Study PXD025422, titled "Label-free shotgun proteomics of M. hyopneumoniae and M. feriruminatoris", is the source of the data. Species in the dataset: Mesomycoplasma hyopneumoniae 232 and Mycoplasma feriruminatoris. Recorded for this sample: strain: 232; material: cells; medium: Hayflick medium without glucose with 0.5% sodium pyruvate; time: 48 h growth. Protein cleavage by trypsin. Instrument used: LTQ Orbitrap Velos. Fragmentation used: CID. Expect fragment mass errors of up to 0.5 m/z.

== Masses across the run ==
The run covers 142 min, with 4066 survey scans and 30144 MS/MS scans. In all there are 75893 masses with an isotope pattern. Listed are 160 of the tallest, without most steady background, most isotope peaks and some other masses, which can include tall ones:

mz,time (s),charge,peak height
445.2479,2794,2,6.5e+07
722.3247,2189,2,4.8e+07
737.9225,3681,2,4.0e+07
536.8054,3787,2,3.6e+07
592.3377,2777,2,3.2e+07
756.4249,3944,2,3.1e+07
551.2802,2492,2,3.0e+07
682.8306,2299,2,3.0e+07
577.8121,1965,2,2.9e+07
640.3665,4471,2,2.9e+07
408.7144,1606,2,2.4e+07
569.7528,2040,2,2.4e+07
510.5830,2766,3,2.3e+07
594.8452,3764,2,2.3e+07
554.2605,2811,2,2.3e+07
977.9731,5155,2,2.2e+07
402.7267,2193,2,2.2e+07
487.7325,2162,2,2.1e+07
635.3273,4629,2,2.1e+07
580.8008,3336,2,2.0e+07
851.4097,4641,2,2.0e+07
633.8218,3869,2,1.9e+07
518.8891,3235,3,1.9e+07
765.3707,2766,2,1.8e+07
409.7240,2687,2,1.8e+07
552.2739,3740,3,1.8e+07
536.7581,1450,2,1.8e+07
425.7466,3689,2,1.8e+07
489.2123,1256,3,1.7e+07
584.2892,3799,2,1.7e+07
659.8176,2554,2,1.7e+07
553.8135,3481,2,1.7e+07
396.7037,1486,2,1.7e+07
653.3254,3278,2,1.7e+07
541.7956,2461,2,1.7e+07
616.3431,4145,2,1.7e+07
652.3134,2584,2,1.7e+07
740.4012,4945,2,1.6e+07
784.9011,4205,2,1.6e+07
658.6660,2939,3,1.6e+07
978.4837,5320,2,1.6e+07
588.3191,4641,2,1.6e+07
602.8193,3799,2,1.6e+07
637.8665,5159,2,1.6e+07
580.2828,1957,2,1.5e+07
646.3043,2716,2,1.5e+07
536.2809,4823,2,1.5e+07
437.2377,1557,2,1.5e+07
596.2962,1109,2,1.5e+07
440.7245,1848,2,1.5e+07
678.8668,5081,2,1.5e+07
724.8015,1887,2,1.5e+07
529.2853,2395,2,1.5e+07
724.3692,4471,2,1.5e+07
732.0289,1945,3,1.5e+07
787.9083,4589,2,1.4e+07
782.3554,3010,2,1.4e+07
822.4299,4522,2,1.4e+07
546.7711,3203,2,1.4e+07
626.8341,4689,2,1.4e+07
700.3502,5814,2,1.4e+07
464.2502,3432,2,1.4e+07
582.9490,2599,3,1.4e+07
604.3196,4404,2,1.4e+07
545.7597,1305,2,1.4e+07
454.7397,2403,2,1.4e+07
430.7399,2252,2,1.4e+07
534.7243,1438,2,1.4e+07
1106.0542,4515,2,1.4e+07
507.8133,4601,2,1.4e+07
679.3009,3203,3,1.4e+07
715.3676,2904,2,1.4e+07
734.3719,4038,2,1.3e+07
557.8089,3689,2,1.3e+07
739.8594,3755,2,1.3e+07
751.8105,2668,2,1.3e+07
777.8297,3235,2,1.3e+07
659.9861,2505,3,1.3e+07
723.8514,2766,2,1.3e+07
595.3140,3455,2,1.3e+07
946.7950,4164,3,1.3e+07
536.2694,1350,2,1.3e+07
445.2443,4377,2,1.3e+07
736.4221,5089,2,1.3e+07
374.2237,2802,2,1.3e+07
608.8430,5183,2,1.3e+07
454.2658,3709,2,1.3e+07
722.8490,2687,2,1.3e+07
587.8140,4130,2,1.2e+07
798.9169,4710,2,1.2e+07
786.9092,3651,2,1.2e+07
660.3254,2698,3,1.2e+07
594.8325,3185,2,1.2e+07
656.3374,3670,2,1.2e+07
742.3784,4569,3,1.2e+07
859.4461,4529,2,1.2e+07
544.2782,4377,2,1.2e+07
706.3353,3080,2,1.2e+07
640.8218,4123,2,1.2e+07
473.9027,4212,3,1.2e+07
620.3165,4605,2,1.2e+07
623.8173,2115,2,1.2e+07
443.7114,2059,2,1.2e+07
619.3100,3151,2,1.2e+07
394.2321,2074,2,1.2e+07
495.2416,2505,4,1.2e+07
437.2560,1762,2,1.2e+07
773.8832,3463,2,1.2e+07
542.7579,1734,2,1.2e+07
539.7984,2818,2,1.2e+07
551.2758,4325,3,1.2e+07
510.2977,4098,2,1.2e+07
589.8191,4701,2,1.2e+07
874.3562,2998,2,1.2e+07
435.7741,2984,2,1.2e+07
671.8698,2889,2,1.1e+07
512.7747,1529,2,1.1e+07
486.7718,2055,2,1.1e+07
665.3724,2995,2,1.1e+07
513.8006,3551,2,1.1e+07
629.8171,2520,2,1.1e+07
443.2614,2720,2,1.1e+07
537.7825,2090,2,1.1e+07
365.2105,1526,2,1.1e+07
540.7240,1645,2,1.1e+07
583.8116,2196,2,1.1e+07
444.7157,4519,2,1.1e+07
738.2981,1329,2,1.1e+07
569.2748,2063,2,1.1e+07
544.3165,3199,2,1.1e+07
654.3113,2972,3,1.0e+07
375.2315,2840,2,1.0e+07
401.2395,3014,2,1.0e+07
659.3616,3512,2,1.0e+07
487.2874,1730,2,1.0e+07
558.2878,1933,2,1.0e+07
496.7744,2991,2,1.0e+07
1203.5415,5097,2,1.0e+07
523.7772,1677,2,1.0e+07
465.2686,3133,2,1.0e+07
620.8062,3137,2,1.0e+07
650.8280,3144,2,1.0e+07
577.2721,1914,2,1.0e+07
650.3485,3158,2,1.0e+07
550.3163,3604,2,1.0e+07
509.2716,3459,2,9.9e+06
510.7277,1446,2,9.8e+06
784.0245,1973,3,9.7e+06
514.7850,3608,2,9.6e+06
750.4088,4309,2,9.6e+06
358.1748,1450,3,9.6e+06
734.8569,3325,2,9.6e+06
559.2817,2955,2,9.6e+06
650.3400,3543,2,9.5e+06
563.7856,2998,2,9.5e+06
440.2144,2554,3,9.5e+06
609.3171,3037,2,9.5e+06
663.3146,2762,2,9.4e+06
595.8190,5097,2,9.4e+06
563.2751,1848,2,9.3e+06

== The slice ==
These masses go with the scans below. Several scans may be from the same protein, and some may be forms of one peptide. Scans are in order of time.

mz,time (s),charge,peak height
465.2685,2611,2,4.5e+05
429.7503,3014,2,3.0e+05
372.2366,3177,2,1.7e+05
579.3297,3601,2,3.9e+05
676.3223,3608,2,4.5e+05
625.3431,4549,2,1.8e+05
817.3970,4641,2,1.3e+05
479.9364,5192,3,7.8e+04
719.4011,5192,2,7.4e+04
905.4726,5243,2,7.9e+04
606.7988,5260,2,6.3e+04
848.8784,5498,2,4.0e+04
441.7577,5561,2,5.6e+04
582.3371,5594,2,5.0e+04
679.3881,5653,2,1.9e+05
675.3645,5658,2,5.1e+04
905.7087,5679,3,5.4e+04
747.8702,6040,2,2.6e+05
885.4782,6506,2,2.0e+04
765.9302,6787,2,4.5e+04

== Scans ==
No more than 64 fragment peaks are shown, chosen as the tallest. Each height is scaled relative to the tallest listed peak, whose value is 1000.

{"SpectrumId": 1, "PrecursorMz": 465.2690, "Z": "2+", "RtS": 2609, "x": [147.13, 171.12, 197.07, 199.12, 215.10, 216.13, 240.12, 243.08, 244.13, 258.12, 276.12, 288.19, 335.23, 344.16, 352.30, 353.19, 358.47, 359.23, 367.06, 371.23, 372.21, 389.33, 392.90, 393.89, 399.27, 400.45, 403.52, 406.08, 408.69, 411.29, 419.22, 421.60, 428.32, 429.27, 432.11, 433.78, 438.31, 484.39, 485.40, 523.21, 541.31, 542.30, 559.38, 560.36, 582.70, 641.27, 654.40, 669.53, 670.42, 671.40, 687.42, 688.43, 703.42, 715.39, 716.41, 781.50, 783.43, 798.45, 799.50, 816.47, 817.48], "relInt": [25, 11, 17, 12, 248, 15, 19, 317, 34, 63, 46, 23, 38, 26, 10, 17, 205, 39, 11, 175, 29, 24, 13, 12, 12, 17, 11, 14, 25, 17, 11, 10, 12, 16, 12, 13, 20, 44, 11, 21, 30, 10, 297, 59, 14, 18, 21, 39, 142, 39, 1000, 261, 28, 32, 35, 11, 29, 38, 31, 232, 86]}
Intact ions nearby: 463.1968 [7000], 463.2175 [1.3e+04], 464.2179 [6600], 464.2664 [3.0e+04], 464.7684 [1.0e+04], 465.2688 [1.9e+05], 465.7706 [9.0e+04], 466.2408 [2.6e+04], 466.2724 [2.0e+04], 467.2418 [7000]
Fragment assignments: {"y1+": 147.13, "y2+": 276.12, "y3+": 389.33, "y5+": 559.38, "y6+": 687.42, "y7+": 816.47, "b2+": 243.08, "b3+": 371.23, "b4+": 484.39, "b6+": 654.40, "b7+": 783.43, "y2-H2O+": 258.12, "y6-H2O+": 669.53, "y6-NH3+": 670.42, "y7-H2O+": 798.45, "b5-H2O+": 523.21, "a2+": 215.10, "b4+ iso1": 485.40, "y5+ iso1": 560.36, "y6-NH3+ iso1": 671.40, "y6+ iso1": 688.43, "y7+ iso1": 817.48}
Assignment: IEQIGIEK
Confidence: near certain

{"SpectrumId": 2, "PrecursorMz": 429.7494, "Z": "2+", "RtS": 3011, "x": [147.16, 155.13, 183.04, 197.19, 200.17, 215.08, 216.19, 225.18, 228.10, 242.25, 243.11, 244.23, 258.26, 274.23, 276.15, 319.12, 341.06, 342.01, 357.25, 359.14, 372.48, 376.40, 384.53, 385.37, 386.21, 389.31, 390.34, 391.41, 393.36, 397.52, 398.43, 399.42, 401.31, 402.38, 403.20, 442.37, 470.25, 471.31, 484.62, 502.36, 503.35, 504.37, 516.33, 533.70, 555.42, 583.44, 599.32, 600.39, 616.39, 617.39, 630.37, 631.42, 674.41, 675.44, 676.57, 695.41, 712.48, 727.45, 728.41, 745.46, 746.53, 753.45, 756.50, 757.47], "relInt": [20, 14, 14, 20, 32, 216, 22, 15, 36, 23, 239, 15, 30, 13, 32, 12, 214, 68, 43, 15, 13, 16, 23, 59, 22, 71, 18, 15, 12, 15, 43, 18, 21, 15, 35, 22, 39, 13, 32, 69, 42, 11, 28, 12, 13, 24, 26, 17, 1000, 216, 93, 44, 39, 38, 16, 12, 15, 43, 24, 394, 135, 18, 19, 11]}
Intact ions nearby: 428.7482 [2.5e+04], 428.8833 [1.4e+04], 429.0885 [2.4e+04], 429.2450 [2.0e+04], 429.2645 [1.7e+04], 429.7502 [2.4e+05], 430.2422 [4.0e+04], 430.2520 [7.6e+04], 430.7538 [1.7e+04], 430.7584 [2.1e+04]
Fragment assignments: {"y1+": 147.16, "y2+": 276.15, "y3+": 389.31, "y4+": 502.36, "y5+": 616.39, "y6+": 745.46, "b2+": 243.11, "b3+": 357.25, "b4+": 470.25, "b5+": 583.44, "y2-H2O+": 258.26, "y5-NH3+": 599.32, "y6-H2O+": 727.45, "a2+": 215.08, "y3+ iso1": 390.34, "b4+ iso1": 471.31, "y5+ iso1": 617.39, "y6+ iso1": 746.53}
Assignment: IENLLEK
Confidence: near certain

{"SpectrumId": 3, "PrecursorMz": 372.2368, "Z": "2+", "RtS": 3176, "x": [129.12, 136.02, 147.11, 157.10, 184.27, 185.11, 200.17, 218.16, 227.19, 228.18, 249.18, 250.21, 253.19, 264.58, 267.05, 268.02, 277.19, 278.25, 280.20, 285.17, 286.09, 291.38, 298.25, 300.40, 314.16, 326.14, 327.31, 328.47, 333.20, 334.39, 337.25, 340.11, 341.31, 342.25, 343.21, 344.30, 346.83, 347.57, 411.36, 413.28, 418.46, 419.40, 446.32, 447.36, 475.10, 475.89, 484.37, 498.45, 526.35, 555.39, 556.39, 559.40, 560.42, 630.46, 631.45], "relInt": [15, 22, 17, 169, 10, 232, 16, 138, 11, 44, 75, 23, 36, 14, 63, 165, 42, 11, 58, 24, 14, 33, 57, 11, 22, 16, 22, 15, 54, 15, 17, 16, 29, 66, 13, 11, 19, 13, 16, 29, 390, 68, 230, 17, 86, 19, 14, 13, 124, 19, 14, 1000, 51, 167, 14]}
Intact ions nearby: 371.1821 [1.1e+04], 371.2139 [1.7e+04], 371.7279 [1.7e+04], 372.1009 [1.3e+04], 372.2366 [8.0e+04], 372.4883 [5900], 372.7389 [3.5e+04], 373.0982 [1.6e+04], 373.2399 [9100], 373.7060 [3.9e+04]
Fragment assignments: {"y2+": 218.16, "y3+": 333.20, "y4+": 446.32, "y5+": 559.40, "y6+": 630.46, "b2+": 185.11, "b3+": 298.25, "b5+": 526.35, "a2+": 157.10, "y4+ iso1": 447.36, "y5+ iso1": 560.42, "y6+ iso1": 631.45}
Assignment: LAILDAK
Confidence: near certain

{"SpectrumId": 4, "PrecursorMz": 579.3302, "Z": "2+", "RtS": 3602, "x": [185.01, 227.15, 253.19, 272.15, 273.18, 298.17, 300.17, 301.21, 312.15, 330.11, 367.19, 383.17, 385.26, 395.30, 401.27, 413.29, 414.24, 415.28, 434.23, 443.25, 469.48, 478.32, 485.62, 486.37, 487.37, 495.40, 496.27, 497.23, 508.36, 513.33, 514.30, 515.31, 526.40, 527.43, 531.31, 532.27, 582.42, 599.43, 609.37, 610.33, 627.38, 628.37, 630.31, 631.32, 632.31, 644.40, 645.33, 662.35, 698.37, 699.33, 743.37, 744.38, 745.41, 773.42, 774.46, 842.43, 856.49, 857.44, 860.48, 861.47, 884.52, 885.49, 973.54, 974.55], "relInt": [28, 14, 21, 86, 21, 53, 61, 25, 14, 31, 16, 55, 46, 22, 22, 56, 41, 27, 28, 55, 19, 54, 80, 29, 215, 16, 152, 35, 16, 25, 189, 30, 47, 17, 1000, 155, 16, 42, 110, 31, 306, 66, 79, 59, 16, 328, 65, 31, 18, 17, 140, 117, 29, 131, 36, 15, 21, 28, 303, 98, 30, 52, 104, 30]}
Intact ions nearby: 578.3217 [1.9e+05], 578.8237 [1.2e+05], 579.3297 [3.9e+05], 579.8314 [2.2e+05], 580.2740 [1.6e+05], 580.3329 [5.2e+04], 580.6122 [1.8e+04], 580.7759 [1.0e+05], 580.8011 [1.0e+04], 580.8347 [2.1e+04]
Fragment assignments: {"y4+": 434.23, "y5+": 531.31, "y6+": 644.40, "y7+": 773.42, "y8+": 860.48, "y9+": 973.54, "y9++": 487.37, "b2+": 185.01, "b3+": 298.17, "b4+": 385.26, "b5+": 514.30, "b6+": 627.38, "y5-H2O+": 513.33, "y8-H2O+": 842.43, "b5-H2O+": 496.27, "b6-H2O+": 609.37, "a6+": 599.43, "b5-H2O+ iso1": 497.23, "b5+ iso1": 515.31, "y5+ iso1": 532.27, "b6-H2O+ iso1": 610.33, "b6+ iso1": 628.37, "y6+ iso1": 645.33, "y7+ iso1": 774.46, "y8+ iso1": 861.47, "y9+ iso1": 974.55}
Assignment: AIISEIPGTTR
Confidence: near certain

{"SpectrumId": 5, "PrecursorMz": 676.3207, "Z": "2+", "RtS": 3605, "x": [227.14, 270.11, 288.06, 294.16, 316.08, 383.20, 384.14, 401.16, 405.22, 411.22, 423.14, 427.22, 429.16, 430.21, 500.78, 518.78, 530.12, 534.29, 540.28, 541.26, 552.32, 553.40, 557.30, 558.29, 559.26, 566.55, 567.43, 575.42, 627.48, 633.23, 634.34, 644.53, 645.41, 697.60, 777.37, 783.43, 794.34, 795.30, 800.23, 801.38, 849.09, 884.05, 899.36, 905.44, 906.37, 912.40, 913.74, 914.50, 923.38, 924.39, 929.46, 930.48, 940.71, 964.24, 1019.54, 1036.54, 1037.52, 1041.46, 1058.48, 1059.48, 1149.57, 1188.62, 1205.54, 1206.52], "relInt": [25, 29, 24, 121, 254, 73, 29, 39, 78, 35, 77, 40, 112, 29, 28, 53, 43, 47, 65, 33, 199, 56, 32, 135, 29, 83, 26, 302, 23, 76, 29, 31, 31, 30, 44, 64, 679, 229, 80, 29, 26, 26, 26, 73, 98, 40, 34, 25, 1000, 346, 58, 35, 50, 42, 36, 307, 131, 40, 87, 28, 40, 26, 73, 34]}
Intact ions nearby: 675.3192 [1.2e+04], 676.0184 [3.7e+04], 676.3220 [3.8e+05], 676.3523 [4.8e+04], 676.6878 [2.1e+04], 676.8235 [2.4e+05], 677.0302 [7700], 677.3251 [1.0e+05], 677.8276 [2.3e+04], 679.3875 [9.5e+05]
Fragment assignments: {"y2+": 294.16, "y3+": 423.14, "y4+": 552.32, "y6+": 794.34, "y7+": 923.38, "y8+": 1036.54, "y8++": 518.78, "y9+": 1149.57, "y9++": 575.42, "b3+": 316.08, "b4+": 429.16, "b5+": 558.29, "b8+": 929.46, "b9+": 1058.48, "b10+": 1205.54, "y3-H2O+": 405.22, "y4-H2O+": 534.29, "y6-NH3+": 777.37, "y7-H2O+": 905.44, "y7-NH3+": 906.37, "y8-NH3+": 1019.54, "y9-H2O++": 566.55, "b4-H2O+": 411.22, "b5-H2O+": 540.28, "b7-NH3+": 783.43, "b8-NH3+": 912.40, "b9-NH3+": 1041.46, "a3+": 288.06, "a4+": 401.16, "b4+ iso1": 430.21, "y4+ iso1": 553.40, "b5+ iso1": 559.26, "y6+ iso1": 795.30, "y7+ iso1": 924.39, "b8+ iso1": 930.48, "y8+ iso1": 1037.52, "b9+ iso1": 1059.48, "b10+ iso1": 1206.52}
Assignment: SDLLENQEEFK
Confidence: near certain

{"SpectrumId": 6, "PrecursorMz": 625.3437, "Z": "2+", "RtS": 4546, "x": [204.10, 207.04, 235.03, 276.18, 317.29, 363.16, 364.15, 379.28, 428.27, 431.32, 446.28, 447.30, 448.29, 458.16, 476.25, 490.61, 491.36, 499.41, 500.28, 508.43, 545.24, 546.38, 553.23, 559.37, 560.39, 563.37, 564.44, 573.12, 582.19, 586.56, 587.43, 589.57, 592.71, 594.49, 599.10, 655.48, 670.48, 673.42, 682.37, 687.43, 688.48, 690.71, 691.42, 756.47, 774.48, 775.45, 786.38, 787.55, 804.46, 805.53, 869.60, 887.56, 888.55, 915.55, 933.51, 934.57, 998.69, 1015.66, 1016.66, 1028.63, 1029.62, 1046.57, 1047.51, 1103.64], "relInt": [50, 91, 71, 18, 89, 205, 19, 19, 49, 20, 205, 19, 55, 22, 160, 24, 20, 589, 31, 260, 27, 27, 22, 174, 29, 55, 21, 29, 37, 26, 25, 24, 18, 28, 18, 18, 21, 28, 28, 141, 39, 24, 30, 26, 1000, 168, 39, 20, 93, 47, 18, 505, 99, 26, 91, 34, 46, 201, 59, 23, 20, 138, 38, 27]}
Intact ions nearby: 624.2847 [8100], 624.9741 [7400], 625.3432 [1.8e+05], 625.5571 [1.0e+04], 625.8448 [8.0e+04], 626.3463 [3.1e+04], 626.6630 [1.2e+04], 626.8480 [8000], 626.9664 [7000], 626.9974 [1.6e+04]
Fragment assignments: {"y2+": 204.10, "y3+": 317.29, "y4+": 446.28, "y5+": 559.37, "y6+": 687.43, "y7+": 774.48, "y8+": 887.56, "y9+": 1015.66, "y9++": 508.43, "b2+": 235.03, "b3+": 363.16, "b4+": 476.25, "b5+": 563.37, "b6+": 691.42, "b7+": 804.46, "b8+": 933.51, "b9+": 1046.57, "b10+": 1103.64, "y4-H2O+": 428.27, "y6-NH3+": 670.48, "y7-H2O+": 756.47, "y9-H2O++": 499.41, "b5-H2O+": 545.24, "b5-NH3+": 546.38, "b6-H2O+": 673.42, "b7-H2O+": 786.38, "b8-H2O+": 915.55, "b9-H2O+": 1028.63, "a2+": 207.04, "a4+": 448.29, "b3+ iso1": 364.15, "y4+ iso1": 447.30, "y5+ iso1": 560.39, "b5+ iso1": 564.44, "y6+ iso1": 688.48, "y7+ iso1": 775.45, "b7+ iso1": 805.53, "y8+ iso1": 888.55, "b8+ iso1": 934.57, "y9+ iso1": 1016.66, "b9+ iso1": 1047.51}
Assignment: SFQISQIELGK
Confidence: near certain

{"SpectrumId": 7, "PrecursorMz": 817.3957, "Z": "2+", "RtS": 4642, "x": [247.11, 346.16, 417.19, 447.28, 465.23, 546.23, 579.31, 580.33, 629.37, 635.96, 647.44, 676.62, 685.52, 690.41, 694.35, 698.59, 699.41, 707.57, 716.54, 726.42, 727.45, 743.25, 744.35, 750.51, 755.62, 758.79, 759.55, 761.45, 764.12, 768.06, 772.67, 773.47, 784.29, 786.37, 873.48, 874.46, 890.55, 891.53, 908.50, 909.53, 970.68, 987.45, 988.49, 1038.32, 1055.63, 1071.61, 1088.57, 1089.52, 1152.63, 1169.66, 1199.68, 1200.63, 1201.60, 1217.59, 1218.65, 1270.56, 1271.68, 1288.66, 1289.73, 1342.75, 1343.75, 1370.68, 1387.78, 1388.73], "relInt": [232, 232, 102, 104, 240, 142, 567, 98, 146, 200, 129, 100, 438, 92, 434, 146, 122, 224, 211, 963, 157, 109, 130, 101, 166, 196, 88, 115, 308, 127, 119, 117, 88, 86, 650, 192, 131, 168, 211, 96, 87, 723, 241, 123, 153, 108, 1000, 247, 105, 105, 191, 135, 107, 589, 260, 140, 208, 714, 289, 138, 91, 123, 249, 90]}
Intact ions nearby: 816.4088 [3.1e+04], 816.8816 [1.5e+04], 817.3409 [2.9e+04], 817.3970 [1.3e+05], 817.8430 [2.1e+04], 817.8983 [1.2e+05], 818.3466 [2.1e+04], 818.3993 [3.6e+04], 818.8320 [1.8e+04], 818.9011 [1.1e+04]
Fragment assignments: {"y5+": 465.23, "y6+": 579.31, "y7+": 726.42, "y8+": 873.48, "y9+": 987.45, "y10+": 1088.57, "y11+": 1217.59, "y12+": 1288.66, "y13+": 1387.78, "y13++": 694.35, "y14++": 768.06, "b2+": 247.11, "b3+": 346.16, "b4+": 417.19, "b5+": 546.23, "b6+": 647.44, "b7+": 761.45, "b8+": 908.50, "b9+": 1055.63, "b10+": 1169.66, "y5-H2O+": 447.28, "y13-NH3+": 1370.68, "y13-H2O++": 685.52, "b6-H2O+": 629.37, "b7-NH3+": 744.35, "b8-H2O+": 890.55, "b8-NH3+": 891.53, "b10-NH3+": 1152.63, "y6+ iso1": 580.33, "y7+ iso1": 727.45, "y8+ iso1": 874.46, "b8+ iso1": 909.53, "y9+ iso1": 988.49, "y10+ iso1": 1089.52, "y11+ iso1": 1218.65, "y12+ iso1": 1289.73, "y13+ iso1": 1388.73}
Assignment: VFVAETNFFNSSGSK
Confidence: near certain

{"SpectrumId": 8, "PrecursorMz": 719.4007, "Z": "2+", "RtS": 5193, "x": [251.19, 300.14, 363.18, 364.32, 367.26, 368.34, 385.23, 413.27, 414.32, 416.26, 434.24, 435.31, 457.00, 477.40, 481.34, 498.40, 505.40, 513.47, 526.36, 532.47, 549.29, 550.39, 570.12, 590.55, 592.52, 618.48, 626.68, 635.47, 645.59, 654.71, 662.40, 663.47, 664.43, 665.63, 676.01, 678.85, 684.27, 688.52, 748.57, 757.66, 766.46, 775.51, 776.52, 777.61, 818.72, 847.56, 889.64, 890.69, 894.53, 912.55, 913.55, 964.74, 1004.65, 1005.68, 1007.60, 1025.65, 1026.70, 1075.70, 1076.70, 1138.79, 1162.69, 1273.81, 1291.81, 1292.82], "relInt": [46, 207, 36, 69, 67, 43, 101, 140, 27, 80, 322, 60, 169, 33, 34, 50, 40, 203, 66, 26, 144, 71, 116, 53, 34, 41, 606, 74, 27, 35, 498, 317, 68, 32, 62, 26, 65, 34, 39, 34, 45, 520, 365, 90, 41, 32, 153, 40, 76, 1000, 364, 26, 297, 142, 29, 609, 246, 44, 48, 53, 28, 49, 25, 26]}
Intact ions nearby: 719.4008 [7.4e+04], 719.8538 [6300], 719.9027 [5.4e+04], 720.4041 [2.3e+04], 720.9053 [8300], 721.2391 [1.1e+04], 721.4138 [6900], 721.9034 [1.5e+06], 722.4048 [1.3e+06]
Fragment assignments: {"y3+": 363.18, "y4+": 434.24, "y5+": 549.29, "y6+": 662.40, "y7+": 775.51, "y8+": 912.55, "y8++": 457.00, "y9+": 1025.65, "y9++": 513.47, "y10+": 1138.79, "y10++": 570.12, "y11++": 626.68, "b3+": 300.14, "b4+": 413.27, "b5+": 526.36, "b8+": 889.64, "b9+": 1004.65, "b10+": 1075.70, "b11+": 1162.69, "b12+": 1291.81, "y4-H2O+": 416.26, "y8-H2O+": 894.53, "y9-H2O+": 1007.60, "b12-H2O+": 1273.81, "a4+": 385.23, "a5+": 498.40, "a6+": 635.47, "a7+": 748.57, "b4+ iso1": 414.32, "y4+ iso1": 435.31, "b8+ iso1": 890.69, "y8+ iso1": 913.55, "b9+ iso1": 1005.68, "y9+ iso1": 1026.70}
Assignment: ADLILHIIDASEK
Confidence: near certain

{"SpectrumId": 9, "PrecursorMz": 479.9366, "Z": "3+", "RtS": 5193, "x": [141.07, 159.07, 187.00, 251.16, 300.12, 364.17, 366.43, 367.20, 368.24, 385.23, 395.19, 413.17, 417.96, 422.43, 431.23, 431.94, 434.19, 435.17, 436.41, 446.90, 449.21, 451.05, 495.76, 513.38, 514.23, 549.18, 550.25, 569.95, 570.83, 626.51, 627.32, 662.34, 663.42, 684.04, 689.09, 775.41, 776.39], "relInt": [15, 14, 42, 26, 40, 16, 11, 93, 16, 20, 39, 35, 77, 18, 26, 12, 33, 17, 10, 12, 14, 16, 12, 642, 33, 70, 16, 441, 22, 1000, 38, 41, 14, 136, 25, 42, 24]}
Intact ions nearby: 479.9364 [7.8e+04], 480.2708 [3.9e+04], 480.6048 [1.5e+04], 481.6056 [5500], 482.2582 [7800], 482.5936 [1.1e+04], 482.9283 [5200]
The same neutral mass as scan 8, in a different charge state and at about the same time. Shared peaks include scan 8's b4+, y4+, y5+, y6+, y7+, y9++, y10++ and y11++.
Fragment assignments: {"y4+": 434.19, "y5+": 549.18, "y6+": 662.34, "y7+": 775.41, "y9++": 513.38, "y10++": 569.95, "y11++": 626.51, "y12++": 684.04, "b2+": 187.00, "b3+": 300.12, "b4+": 413.17, "b4-H2O+": 395.19, "y5+ iso1": 550.25}
Assignment: ADLILHIIDASEK
Confidence: near certain

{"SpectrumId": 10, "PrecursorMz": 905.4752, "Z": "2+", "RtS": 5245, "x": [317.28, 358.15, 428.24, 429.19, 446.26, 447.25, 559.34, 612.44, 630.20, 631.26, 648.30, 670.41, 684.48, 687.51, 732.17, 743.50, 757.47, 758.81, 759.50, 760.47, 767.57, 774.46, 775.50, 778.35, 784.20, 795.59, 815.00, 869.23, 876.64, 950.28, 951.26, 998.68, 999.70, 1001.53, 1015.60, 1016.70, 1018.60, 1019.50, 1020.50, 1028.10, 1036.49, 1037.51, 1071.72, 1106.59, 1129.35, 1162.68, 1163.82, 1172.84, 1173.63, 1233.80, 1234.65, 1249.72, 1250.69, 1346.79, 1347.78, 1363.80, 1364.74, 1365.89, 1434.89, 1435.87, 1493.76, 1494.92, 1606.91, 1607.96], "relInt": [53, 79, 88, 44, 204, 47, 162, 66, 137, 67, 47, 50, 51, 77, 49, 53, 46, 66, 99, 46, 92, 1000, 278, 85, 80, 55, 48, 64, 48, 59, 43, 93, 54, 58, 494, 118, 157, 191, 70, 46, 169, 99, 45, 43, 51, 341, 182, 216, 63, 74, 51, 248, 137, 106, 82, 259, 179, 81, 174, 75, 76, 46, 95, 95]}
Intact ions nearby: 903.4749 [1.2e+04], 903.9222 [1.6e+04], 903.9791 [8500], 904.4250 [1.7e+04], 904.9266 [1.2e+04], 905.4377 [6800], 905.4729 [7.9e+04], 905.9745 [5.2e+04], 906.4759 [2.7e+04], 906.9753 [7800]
Against scan 6, the neutral mass is about 560.26 Da heavier. Recurring here: scan 6's y3+, y4+, y5+, y6+, y7+ and y9+. Moved by the same mass: that scan's b4+ to 1036.49 (b9+ here), b7+ to 1364.74 (b12+ here), b8+ to 1493.76 (b13+ here), b9+ to 1606.91 (b14+ here).
Fragment assignments: {"y3+": 317.28, "y4+": 446.26, "y5+": 559.34, "y6+": 687.51, "y7+": 774.46, "y9+": 1015.60, "y10+": 1162.68, "y11+": 1249.72, "y12+": 1363.80, "y13+": 1434.89, "y14++": 767.57, "b4+": 447.25, "b6+": 648.30, "b9+": 1036.49, "b12+": 1364.74, "b13+": 1493.76, "b14+": 1606.91, "y4-H2O+": 428.24, "y6-NH3+": 670.41, "y7-NH3+": 757.47, "y9-NH3+": 998.68, "b3-H2O+": 358.15, "b6-H2O+": 630.20, "b7-NH3+": 778.35, "b9-H2O+": 1018.60, "b9-NH3+": 1019.50, "b10-NH3+": 1106.59, "b12-H2O+ or y12-NH3+": 1346.79, "y7+ iso1": 775.50, "y9-NH3+ iso1": 999.70, "y9+ iso1": 1016.70, "b9-NH3+ iso1": 1020.50, "b9+ iso1": 1037.51, "y10+ iso1": 1163.82, "y11+ iso1": 1250.69, "b12+ iso1": 1365.89, "y13+ iso1": 1435.87, "b13+ iso1": 1494.92, "b14+ iso1": 1607.96}
Assignment: EFVANSFQISQIELGK
Confidence: near certain

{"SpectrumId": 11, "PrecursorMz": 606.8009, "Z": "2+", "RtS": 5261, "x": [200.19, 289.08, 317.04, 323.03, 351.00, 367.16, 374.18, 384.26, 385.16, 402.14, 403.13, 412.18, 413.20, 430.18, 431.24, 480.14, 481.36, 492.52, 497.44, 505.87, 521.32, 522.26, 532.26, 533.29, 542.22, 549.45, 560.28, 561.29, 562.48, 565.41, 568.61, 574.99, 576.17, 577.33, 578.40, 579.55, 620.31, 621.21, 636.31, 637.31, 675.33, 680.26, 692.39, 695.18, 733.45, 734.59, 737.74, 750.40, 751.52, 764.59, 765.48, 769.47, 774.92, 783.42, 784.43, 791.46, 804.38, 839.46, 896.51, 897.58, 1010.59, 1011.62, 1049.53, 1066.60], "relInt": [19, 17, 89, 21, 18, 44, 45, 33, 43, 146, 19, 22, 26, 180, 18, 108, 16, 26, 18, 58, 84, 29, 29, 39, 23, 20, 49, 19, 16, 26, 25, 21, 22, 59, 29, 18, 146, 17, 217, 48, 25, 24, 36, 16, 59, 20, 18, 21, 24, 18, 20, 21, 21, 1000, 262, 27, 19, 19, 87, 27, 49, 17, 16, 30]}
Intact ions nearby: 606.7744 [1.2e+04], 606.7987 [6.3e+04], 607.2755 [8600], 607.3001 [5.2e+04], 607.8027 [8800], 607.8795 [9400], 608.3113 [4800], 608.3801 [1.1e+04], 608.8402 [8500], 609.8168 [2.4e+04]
Fragment assignments: {"y3+": 374.18, "y4+": 521.32, "y5+": 636.31, "y6+": 783.42, "y7+": 896.51, "y8+": 1010.59, "y8++": 505.87, "b3+": 317.04, "b4+": 430.18, "b5+": 577.33, "b6+": 692.39, "b9+": 1066.60, "b4-H2O+": 412.18, "b4-NH3+": 413.20, "b5-NH3+": 560.28, "b6-NH3+": 675.33, "a4+": 402.14, "b4+ iso1": 431.24, "y4+ iso1": 522.26, "b5-NH3+ iso1": 561.29, "b5+ iso1": 578.40, "y5+ iso1": 637.31, "y6+ iso1": 784.43, "y7+ iso1": 897.58, "y8+ iso1": 1011.62}
Assignment: SDNIFDFNIK
Confidence: near certain

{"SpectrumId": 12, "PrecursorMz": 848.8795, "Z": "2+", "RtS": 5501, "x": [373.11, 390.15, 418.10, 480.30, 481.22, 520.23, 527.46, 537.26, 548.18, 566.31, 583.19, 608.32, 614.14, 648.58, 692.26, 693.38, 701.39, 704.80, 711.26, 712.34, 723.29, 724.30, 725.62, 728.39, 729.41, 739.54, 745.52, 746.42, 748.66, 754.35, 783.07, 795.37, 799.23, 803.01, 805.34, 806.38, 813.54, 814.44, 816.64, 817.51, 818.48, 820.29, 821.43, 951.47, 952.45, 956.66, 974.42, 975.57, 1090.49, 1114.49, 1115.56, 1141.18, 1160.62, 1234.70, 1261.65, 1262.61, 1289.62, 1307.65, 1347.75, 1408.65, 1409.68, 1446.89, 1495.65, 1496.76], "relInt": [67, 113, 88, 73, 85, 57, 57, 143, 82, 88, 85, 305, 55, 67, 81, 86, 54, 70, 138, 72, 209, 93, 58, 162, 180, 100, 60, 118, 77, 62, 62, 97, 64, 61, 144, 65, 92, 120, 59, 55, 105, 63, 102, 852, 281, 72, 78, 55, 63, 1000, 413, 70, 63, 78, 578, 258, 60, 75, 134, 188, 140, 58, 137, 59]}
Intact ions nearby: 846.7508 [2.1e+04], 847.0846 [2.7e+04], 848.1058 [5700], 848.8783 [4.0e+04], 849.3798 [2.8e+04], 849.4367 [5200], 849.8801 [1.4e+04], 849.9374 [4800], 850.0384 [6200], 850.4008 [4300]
Fragment assignments: {"y3+": 390.15, "y4+": 537.26, "y5+": 608.32, "y6+": 723.29, "y8+": 951.47, "y9+": 1114.49, "y10+": 1261.65, "y11+": 1408.65, "y11++": 704.80, "y12+": 1495.65, "b5+": 583.19, "b6+": 746.42, "b8+": 974.42, "b10+": 1160.62, "b11+": 1307.65, "y3-NH3+": 373.11, "y4-NH3+": 520.23, "y7-H2O+": 820.29, "y12-H2O++": 739.54, "b4-H2O+": 418.10, "b5-NH3+": 566.31, "b6-H2O+": 728.39, "b6-NH3+": 729.41, "b11-H2O+": 1289.62, "y6+ iso1": 724.30, "y8+ iso1": 952.45, "b8+ iso1": 975.57, "y9+ iso1": 1115.56, "y10+ iso1": 1262.61, "y11+ iso1": 1409.68, "y12+ iso1": 1496.76}
Assignment: NSSFFYIDDAFNEK
Confidence: near certain

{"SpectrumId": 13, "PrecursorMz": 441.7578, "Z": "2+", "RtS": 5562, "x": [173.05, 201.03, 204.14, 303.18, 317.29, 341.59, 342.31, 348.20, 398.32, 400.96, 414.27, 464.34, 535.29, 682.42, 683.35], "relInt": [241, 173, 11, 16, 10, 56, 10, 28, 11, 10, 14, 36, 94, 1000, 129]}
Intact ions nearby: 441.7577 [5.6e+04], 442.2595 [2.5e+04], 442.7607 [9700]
Fragment assignments: {"y2+": 204.14, "y3+": 317.29, "y4+": 464.34, "y5+": 535.29, "y6+": 682.42, "y6++": 341.59, "b2+": 201.03, "b3+": 348.20, "a2+": 173.05, "y6+ iso1": 683.35}
Assignment: SIFAFLGK
Confidence: near certain

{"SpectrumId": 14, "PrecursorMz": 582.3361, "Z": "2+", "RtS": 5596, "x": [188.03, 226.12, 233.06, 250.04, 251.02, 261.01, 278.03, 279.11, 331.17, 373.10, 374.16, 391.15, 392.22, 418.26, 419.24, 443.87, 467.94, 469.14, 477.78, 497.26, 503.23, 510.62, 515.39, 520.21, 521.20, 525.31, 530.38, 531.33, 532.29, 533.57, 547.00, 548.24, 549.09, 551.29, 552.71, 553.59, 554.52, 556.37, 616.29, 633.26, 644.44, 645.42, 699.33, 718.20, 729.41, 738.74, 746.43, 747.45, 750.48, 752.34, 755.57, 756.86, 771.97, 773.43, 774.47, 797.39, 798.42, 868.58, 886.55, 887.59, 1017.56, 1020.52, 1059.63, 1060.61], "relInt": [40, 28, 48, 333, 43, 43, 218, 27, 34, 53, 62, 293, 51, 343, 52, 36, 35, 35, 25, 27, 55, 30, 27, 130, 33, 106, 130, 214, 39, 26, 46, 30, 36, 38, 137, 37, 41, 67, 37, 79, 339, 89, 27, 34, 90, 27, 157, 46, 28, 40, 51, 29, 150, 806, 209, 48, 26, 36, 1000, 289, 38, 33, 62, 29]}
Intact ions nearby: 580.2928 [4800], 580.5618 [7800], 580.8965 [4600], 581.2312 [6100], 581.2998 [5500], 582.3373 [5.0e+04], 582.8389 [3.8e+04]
Fragment assignments: {"y3+": 331.17, "y4+": 418.26, "y5+": 531.33, "y6+": 644.44, "y7+": 773.43, "y8+": 886.55, "y9++": 525.31, "b2+": 278.03, "b3+": 391.15, "b4+": 520.21, "b5+": 633.26, "b6+": 746.43, "b9+": 1017.56, "y8-H2O+": 868.58, "b2-NH3+": 261.01, "b3-H2O+": 373.10, "b3-NH3+": 374.16, "b4-NH3+": 503.23, "b5-NH3+": 616.29, "b6-NH3+": 729.41, "a2+": 250.04, "b3+ iso1": 392.22, "y4+ iso1": 419.24, "b4+ iso1": 521.20, "y5+ iso1": 532.29, "y6+ iso1": 645.42, "b6+ iso1": 747.45, "y7+ iso1": 774.47, "y8+ iso1": 887.59}
Assignment: NYLEILSLAK
Confidence: near certain

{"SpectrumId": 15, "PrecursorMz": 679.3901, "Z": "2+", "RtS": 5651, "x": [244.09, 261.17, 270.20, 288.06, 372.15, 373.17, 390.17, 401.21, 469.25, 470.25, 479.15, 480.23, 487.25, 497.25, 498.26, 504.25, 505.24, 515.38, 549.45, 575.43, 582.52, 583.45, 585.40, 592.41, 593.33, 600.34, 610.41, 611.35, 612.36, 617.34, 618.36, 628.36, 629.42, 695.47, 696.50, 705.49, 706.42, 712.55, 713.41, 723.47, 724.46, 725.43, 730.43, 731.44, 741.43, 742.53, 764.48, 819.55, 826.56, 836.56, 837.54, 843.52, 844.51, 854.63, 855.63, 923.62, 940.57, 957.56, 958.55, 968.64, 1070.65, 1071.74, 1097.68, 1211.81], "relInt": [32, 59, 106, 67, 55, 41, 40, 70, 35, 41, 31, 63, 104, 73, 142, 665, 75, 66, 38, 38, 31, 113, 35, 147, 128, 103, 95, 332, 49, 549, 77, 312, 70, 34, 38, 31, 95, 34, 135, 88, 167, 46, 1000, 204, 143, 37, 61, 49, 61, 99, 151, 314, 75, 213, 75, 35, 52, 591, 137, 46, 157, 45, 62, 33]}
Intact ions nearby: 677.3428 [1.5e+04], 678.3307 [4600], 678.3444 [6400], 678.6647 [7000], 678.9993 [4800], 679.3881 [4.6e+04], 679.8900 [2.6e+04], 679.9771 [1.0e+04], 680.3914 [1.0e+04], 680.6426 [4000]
Fragment assignments: {"y2+": 261.17, "y3+": 390.17, "y4+": 504.25, "y5+": 617.34, "y6+": 730.43, "y7+": 843.52, "y8+": 957.56, "y9+": 1070.65, "y10++": 592.41, "b3+": 288.06, "b4+": 401.21, "b5+": 515.38, "b6+": 628.36, "b7+": 741.43, "b8+": 854.63, "b9+": 968.64, "b10+": 1097.68, "b11+": 1211.81, "y2-NH3+": 244.09, "y3-H2O+": 372.15, "y6-NH3+": 713.41, "y10-H2O++": 583.45, "b3-H2O+": 270.20, "b5-H2O+": 497.25, "b5-NH3+": 498.26, "b6-H2O+": 610.41, "b6-NH3+": 611.35, "b7-H2O+": 723.47, "b7-NH3+": 724.46, "b8-H2O+": 836.56, "b8-NH3+": 837.54, "y4-NH3+ or a5+": 487.25, "y5-NH3+ or a6+": 600.34, "y4+ iso1": 505.24, "b6-NH3+ iso1": 612.36, "y5+ iso1": 618.36, "b6+ iso1": 629.42, "b7-NH3+ iso1": 725.43, "y6+ iso1": 731.44, "b7+ iso1": 742.53, "y7+ iso1": 844.51, "b8+ iso1": 855.63, "y8+ iso1": 958.55, "y9+ iso1": 1071.74}
Assignment: SSLLNILINENK
Confidence: near certain

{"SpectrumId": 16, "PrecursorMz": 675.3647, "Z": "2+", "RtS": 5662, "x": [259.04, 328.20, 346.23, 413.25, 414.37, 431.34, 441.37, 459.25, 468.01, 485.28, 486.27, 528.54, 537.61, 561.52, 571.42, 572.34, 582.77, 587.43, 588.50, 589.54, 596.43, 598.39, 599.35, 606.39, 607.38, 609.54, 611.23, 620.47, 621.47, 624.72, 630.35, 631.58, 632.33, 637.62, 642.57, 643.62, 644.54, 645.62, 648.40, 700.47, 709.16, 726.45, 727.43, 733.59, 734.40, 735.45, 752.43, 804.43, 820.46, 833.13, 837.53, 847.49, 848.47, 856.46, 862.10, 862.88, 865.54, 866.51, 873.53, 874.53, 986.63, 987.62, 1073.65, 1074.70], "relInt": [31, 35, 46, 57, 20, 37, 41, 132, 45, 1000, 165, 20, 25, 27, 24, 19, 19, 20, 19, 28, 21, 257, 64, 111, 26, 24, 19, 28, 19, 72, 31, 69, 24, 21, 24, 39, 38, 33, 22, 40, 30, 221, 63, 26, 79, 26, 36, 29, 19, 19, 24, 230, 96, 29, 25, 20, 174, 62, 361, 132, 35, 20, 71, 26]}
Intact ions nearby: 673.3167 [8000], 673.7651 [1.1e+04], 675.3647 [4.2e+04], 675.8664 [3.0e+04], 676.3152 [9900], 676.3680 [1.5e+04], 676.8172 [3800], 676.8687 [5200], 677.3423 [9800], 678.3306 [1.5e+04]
Fragment assignments: {"y4+": 485.28, "y5+": 598.39, "y6+": 726.45, "y7+": 873.53, "y8+": 986.63, "y9+": 1073.65, "b6+": 752.43, "b7+": 865.54, "y7-NH3+": 856.46, "b2-H2O+": 259.04, "b3-H2O+": 346.23, "b4-H2O+": 459.25, "b5-H2O+": 606.39, "b6-H2O+": 734.40, "b7-H2O+": 847.49, "y4+ iso1": 486.27, "y5+ iso1": 599.35, "b5-H2O+ iso1": 607.38, "y6+ iso1": 727.43, "b7+ iso1": 866.51, "y7+ iso1": 874.53, "y8+ iso1": 987.62, "y9+ iso1": 1074.70}
Assignment: EFSIFQIPVNR
Confidence: near certain

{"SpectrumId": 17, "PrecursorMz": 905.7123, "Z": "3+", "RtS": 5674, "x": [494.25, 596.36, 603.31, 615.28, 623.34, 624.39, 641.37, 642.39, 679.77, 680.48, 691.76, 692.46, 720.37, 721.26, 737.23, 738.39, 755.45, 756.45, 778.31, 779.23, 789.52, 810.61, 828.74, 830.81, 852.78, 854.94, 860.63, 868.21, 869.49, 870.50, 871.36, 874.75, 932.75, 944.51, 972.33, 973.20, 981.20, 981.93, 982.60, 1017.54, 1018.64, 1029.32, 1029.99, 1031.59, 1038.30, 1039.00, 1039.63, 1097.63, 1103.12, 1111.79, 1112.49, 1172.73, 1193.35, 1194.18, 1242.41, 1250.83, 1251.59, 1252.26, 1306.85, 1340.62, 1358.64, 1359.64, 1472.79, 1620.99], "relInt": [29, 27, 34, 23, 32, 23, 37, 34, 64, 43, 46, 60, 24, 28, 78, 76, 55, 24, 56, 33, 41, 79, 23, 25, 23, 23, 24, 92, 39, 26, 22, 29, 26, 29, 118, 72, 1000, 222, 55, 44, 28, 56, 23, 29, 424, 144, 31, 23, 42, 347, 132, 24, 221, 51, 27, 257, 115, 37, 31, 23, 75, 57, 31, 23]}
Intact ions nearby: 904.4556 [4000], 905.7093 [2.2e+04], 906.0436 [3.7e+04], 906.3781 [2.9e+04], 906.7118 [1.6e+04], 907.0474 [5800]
Fragment assignments: {"y6+": 789.52, "y8+": 1017.54, "y11+": 1358.64, "y12+": 1472.79, "y13++": 810.61, "y14++": 868.21, "y16++": 981.20, "y17++": 1038.30, "y18++": 1111.79, "y19++": 1193.35, "y20++": 1250.83, "b4+": 494.25, "b5+": 641.37, "b6+": 755.45, "b5-H2O+": 623.34, "y16-H2O++ or y16-NH3++": 972.33, "b6+ iso1": 756.45, "y8+ iso1": 1018.64, "y11+ iso1": 1359.64}
Assignment: NTDYFNPEDFNPEDLDFEDNHK
Confidence: near certain

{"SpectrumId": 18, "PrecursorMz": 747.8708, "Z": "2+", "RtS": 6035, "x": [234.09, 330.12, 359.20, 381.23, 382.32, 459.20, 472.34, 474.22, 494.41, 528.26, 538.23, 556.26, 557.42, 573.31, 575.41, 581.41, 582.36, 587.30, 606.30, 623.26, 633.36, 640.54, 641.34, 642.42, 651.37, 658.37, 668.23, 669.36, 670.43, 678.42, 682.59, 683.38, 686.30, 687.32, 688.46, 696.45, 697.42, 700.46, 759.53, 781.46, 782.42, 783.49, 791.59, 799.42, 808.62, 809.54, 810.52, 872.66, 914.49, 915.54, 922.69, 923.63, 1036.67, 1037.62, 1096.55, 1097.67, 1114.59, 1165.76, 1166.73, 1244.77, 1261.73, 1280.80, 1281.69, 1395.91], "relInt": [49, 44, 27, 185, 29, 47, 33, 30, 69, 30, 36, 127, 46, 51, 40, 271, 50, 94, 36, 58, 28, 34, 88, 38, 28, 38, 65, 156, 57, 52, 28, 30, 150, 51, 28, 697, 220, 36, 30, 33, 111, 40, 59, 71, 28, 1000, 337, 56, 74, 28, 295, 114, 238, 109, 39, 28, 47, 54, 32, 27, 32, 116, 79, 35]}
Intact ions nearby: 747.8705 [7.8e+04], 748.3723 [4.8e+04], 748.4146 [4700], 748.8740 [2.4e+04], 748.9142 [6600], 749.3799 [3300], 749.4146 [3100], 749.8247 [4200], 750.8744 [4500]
Fragment assignments: {"y2+": 234.09, "y3+": 381.23, "y4+": 494.41, "y5+": 581.41, "y6+": 696.45, "y7+": 809.54, "y8+": 922.69, "y9+": 1036.67, "y10+": 1165.76, "y11+": 1280.80, "b3+": 330.12, "b4+": 459.20, "b5+": 573.31, "b6+": 686.30, "b7+": 799.42, "b8+": 914.49, "b10+": 1114.59, "b11+": 1261.73, "y6-H2O+": 678.42, "y7-H2O+": 791.59, "b5-NH3+": 556.26, "b6-NH3+": 669.36, "b7-H2O+": 781.46, "b7-NH3+": 782.42, "b10-H2O+": 1096.55, "b11-NH3+": 1244.77, "a6+": 658.37, "y3+ iso1": 382.32, "b5-NH3+ iso1": 557.42, "y5+ iso1": 582.36, "b6-NH3+ iso1": 670.43, "b6+ iso1": 687.32, "y6+ iso1": 697.42, "b7-NH3+ iso1": 783.49, "y7+ iso1": 810.52, "b8+ iso1": 915.54, "y8+ iso1": 923.63, "y9+ iso1": 1037.62, "y10+ iso1": 1166.73, "y11+ iso1": 1281.69}
Assignment: VDDENLLDSIFSK
Confidence: near certain

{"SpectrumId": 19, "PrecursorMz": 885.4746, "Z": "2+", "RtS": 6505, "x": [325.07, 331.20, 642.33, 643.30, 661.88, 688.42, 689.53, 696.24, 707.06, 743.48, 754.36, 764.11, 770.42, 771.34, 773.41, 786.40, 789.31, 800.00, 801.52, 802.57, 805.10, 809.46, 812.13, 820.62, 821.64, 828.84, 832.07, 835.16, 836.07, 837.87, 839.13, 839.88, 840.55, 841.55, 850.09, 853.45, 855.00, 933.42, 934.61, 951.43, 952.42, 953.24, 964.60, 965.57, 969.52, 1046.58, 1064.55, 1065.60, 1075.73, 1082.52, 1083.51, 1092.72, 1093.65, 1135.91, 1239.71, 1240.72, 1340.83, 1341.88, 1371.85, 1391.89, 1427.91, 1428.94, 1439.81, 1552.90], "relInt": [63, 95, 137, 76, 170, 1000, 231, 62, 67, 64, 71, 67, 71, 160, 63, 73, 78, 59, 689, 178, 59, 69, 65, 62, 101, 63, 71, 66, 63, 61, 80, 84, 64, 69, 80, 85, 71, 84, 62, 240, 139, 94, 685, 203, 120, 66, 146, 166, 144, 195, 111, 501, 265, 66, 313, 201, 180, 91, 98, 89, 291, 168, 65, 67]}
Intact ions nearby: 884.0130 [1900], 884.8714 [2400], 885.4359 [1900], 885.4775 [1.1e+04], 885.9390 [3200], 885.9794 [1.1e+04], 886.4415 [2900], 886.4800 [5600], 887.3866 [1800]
Fragment assignments: {"y3+": 331.20, "y6+": 688.42, "y7+": 801.52, "y8+": 964.60, "y9+": 1092.72, "y10+": 1239.71, "y11+": 1340.83, "y12+": 1427.91, "y13++": 764.11, "b8+": 969.52, "b9+": 1082.52, "b12+": 1439.81, "b13+": 1552.90, "y9-NH3+": 1075.73, "y11-H2O++": 661.88, "b3-H2O+": 325.07, "b7-NH3+": 789.31, "b8-H2O+": 951.43, "b9-H2O+": 1064.55, "b9-NH3+": 1065.60, "y6+ iso1": 689.53, "y7+ iso1": 802.57, "y8+ iso1": 965.57, "b9+ iso1": 1083.51, "y9+ iso1": 1093.65, "y10+ iso1": 1240.72, "y11+ iso1": 1341.88, "y12+ iso1": 1428.94}
Assignment: ENVSTFQYLPLFLAK
Confidence: near certain

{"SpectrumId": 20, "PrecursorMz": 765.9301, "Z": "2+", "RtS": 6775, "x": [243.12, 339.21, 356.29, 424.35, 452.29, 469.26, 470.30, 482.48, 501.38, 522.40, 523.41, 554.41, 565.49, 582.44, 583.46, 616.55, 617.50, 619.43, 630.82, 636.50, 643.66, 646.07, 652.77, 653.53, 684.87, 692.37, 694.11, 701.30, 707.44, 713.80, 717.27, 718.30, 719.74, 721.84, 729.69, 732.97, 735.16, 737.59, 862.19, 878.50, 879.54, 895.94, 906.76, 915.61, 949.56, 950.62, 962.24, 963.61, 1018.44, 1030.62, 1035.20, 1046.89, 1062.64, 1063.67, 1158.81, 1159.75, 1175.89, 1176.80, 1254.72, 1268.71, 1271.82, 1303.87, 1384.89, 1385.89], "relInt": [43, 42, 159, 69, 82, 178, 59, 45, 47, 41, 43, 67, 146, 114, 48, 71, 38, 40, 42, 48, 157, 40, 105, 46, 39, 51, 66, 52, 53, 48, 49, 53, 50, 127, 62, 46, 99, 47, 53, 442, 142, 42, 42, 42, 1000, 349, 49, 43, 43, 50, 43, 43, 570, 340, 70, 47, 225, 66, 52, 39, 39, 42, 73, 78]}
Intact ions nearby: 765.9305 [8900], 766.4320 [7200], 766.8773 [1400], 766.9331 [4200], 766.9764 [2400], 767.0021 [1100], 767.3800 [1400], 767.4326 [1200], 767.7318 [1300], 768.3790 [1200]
Fragment assignments: {"y4+": 501.38, "y5+": 616.55, "y7+": 878.50, "y8+": 949.56, "y9+": 1062.64, "y10+": 1175.89, "y11+": 1303.87, "y11++": 652.77, "b3+": 356.29, "b4+": 469.26, "b5+": 582.44, "b8+": 915.61, "b9+": 1030.62, "b11+": 1271.82, "b12+": 1384.89, "y11-H2O++": 643.66, "b3-NH3+": 339.21, "b4-NH3+": 452.29, "b5-NH3+": 565.49, "b6-NH3+": 636.50, "b11-NH3+": 1254.72, "a5+": 554.41, "b4+ iso1": 470.30, "b5+ iso1": 583.46, "y5+ iso1": 617.50, "y7+ iso1": 879.54, "y8+ iso1": 950.62, "y9+ iso1": 1063.67, "y10+ iso1": 1176.80, "b12+ iso1": 1385.89}
Assignment: INQLLADFDQLIK
Confidence: near certain

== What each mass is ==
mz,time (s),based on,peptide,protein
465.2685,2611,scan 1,IEQIGIEK,mnmE
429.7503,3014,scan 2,IENLLEK,mnmE
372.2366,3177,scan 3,LAILDAK,mnmE
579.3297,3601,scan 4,AIISEIPGTTR,mnmE
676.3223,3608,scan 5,SDLLENQEEFK,mnmE
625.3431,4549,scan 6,SFQISQIELGK,mnmE
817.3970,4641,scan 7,VFVAETNFFNSSGSK,mhp641
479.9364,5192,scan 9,ADLILHIIDASEK,mnmE
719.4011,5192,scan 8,ADLILHIIDASEK,mnmE
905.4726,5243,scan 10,EFVANSFQISQIELGK,mnmE
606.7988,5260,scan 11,SDNIFDFNIK,mhp641
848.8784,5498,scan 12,NSSFFYIDDAFNEK,mhp641
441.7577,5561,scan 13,SIFAFLGK,mnmE
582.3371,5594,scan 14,NYLEILSLAK,mhp641
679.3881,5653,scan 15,SSLLNILINENK,mnmE
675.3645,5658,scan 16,EFSIFQIPVNR,mhp641
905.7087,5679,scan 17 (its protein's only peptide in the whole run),NTDYFNPEDFNPEDLDFEDNHK,mhp326 (rests on one peptide)
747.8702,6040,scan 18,VDDENLLDSIFSK,mnmE
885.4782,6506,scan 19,ENVSTFQYLPLFLAK,mhp641
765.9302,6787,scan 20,INQLLADFDQLIK,mnmE

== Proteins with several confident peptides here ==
- Scans 1, 2, 3, 4, 5, 6, 8, 9, 10, 13, 15, 18 and 20: 12 peptides of tRNA modification GTPase MnmE (mnmE, Q601N0, Mesomycoplasma hyopneumoniae). These scans cover residues 193-205, 230-252, 281-288, 296-308, 332-342, 354-360, 363-370, 373-395 and 425-437 of its 442 residues.
- Scans 7, 11, 12, 14, 16 and 19: 6 peptides of Site-specific DNA-methyltransferase (adenine-specific) (mhp641, Q5ZZR6, Mesomycoplasma hyopneumoniae). These scans cover residues 168-177, 242-252, 326-335, 342-356, 361-374 and 468-482 of its 549 residues.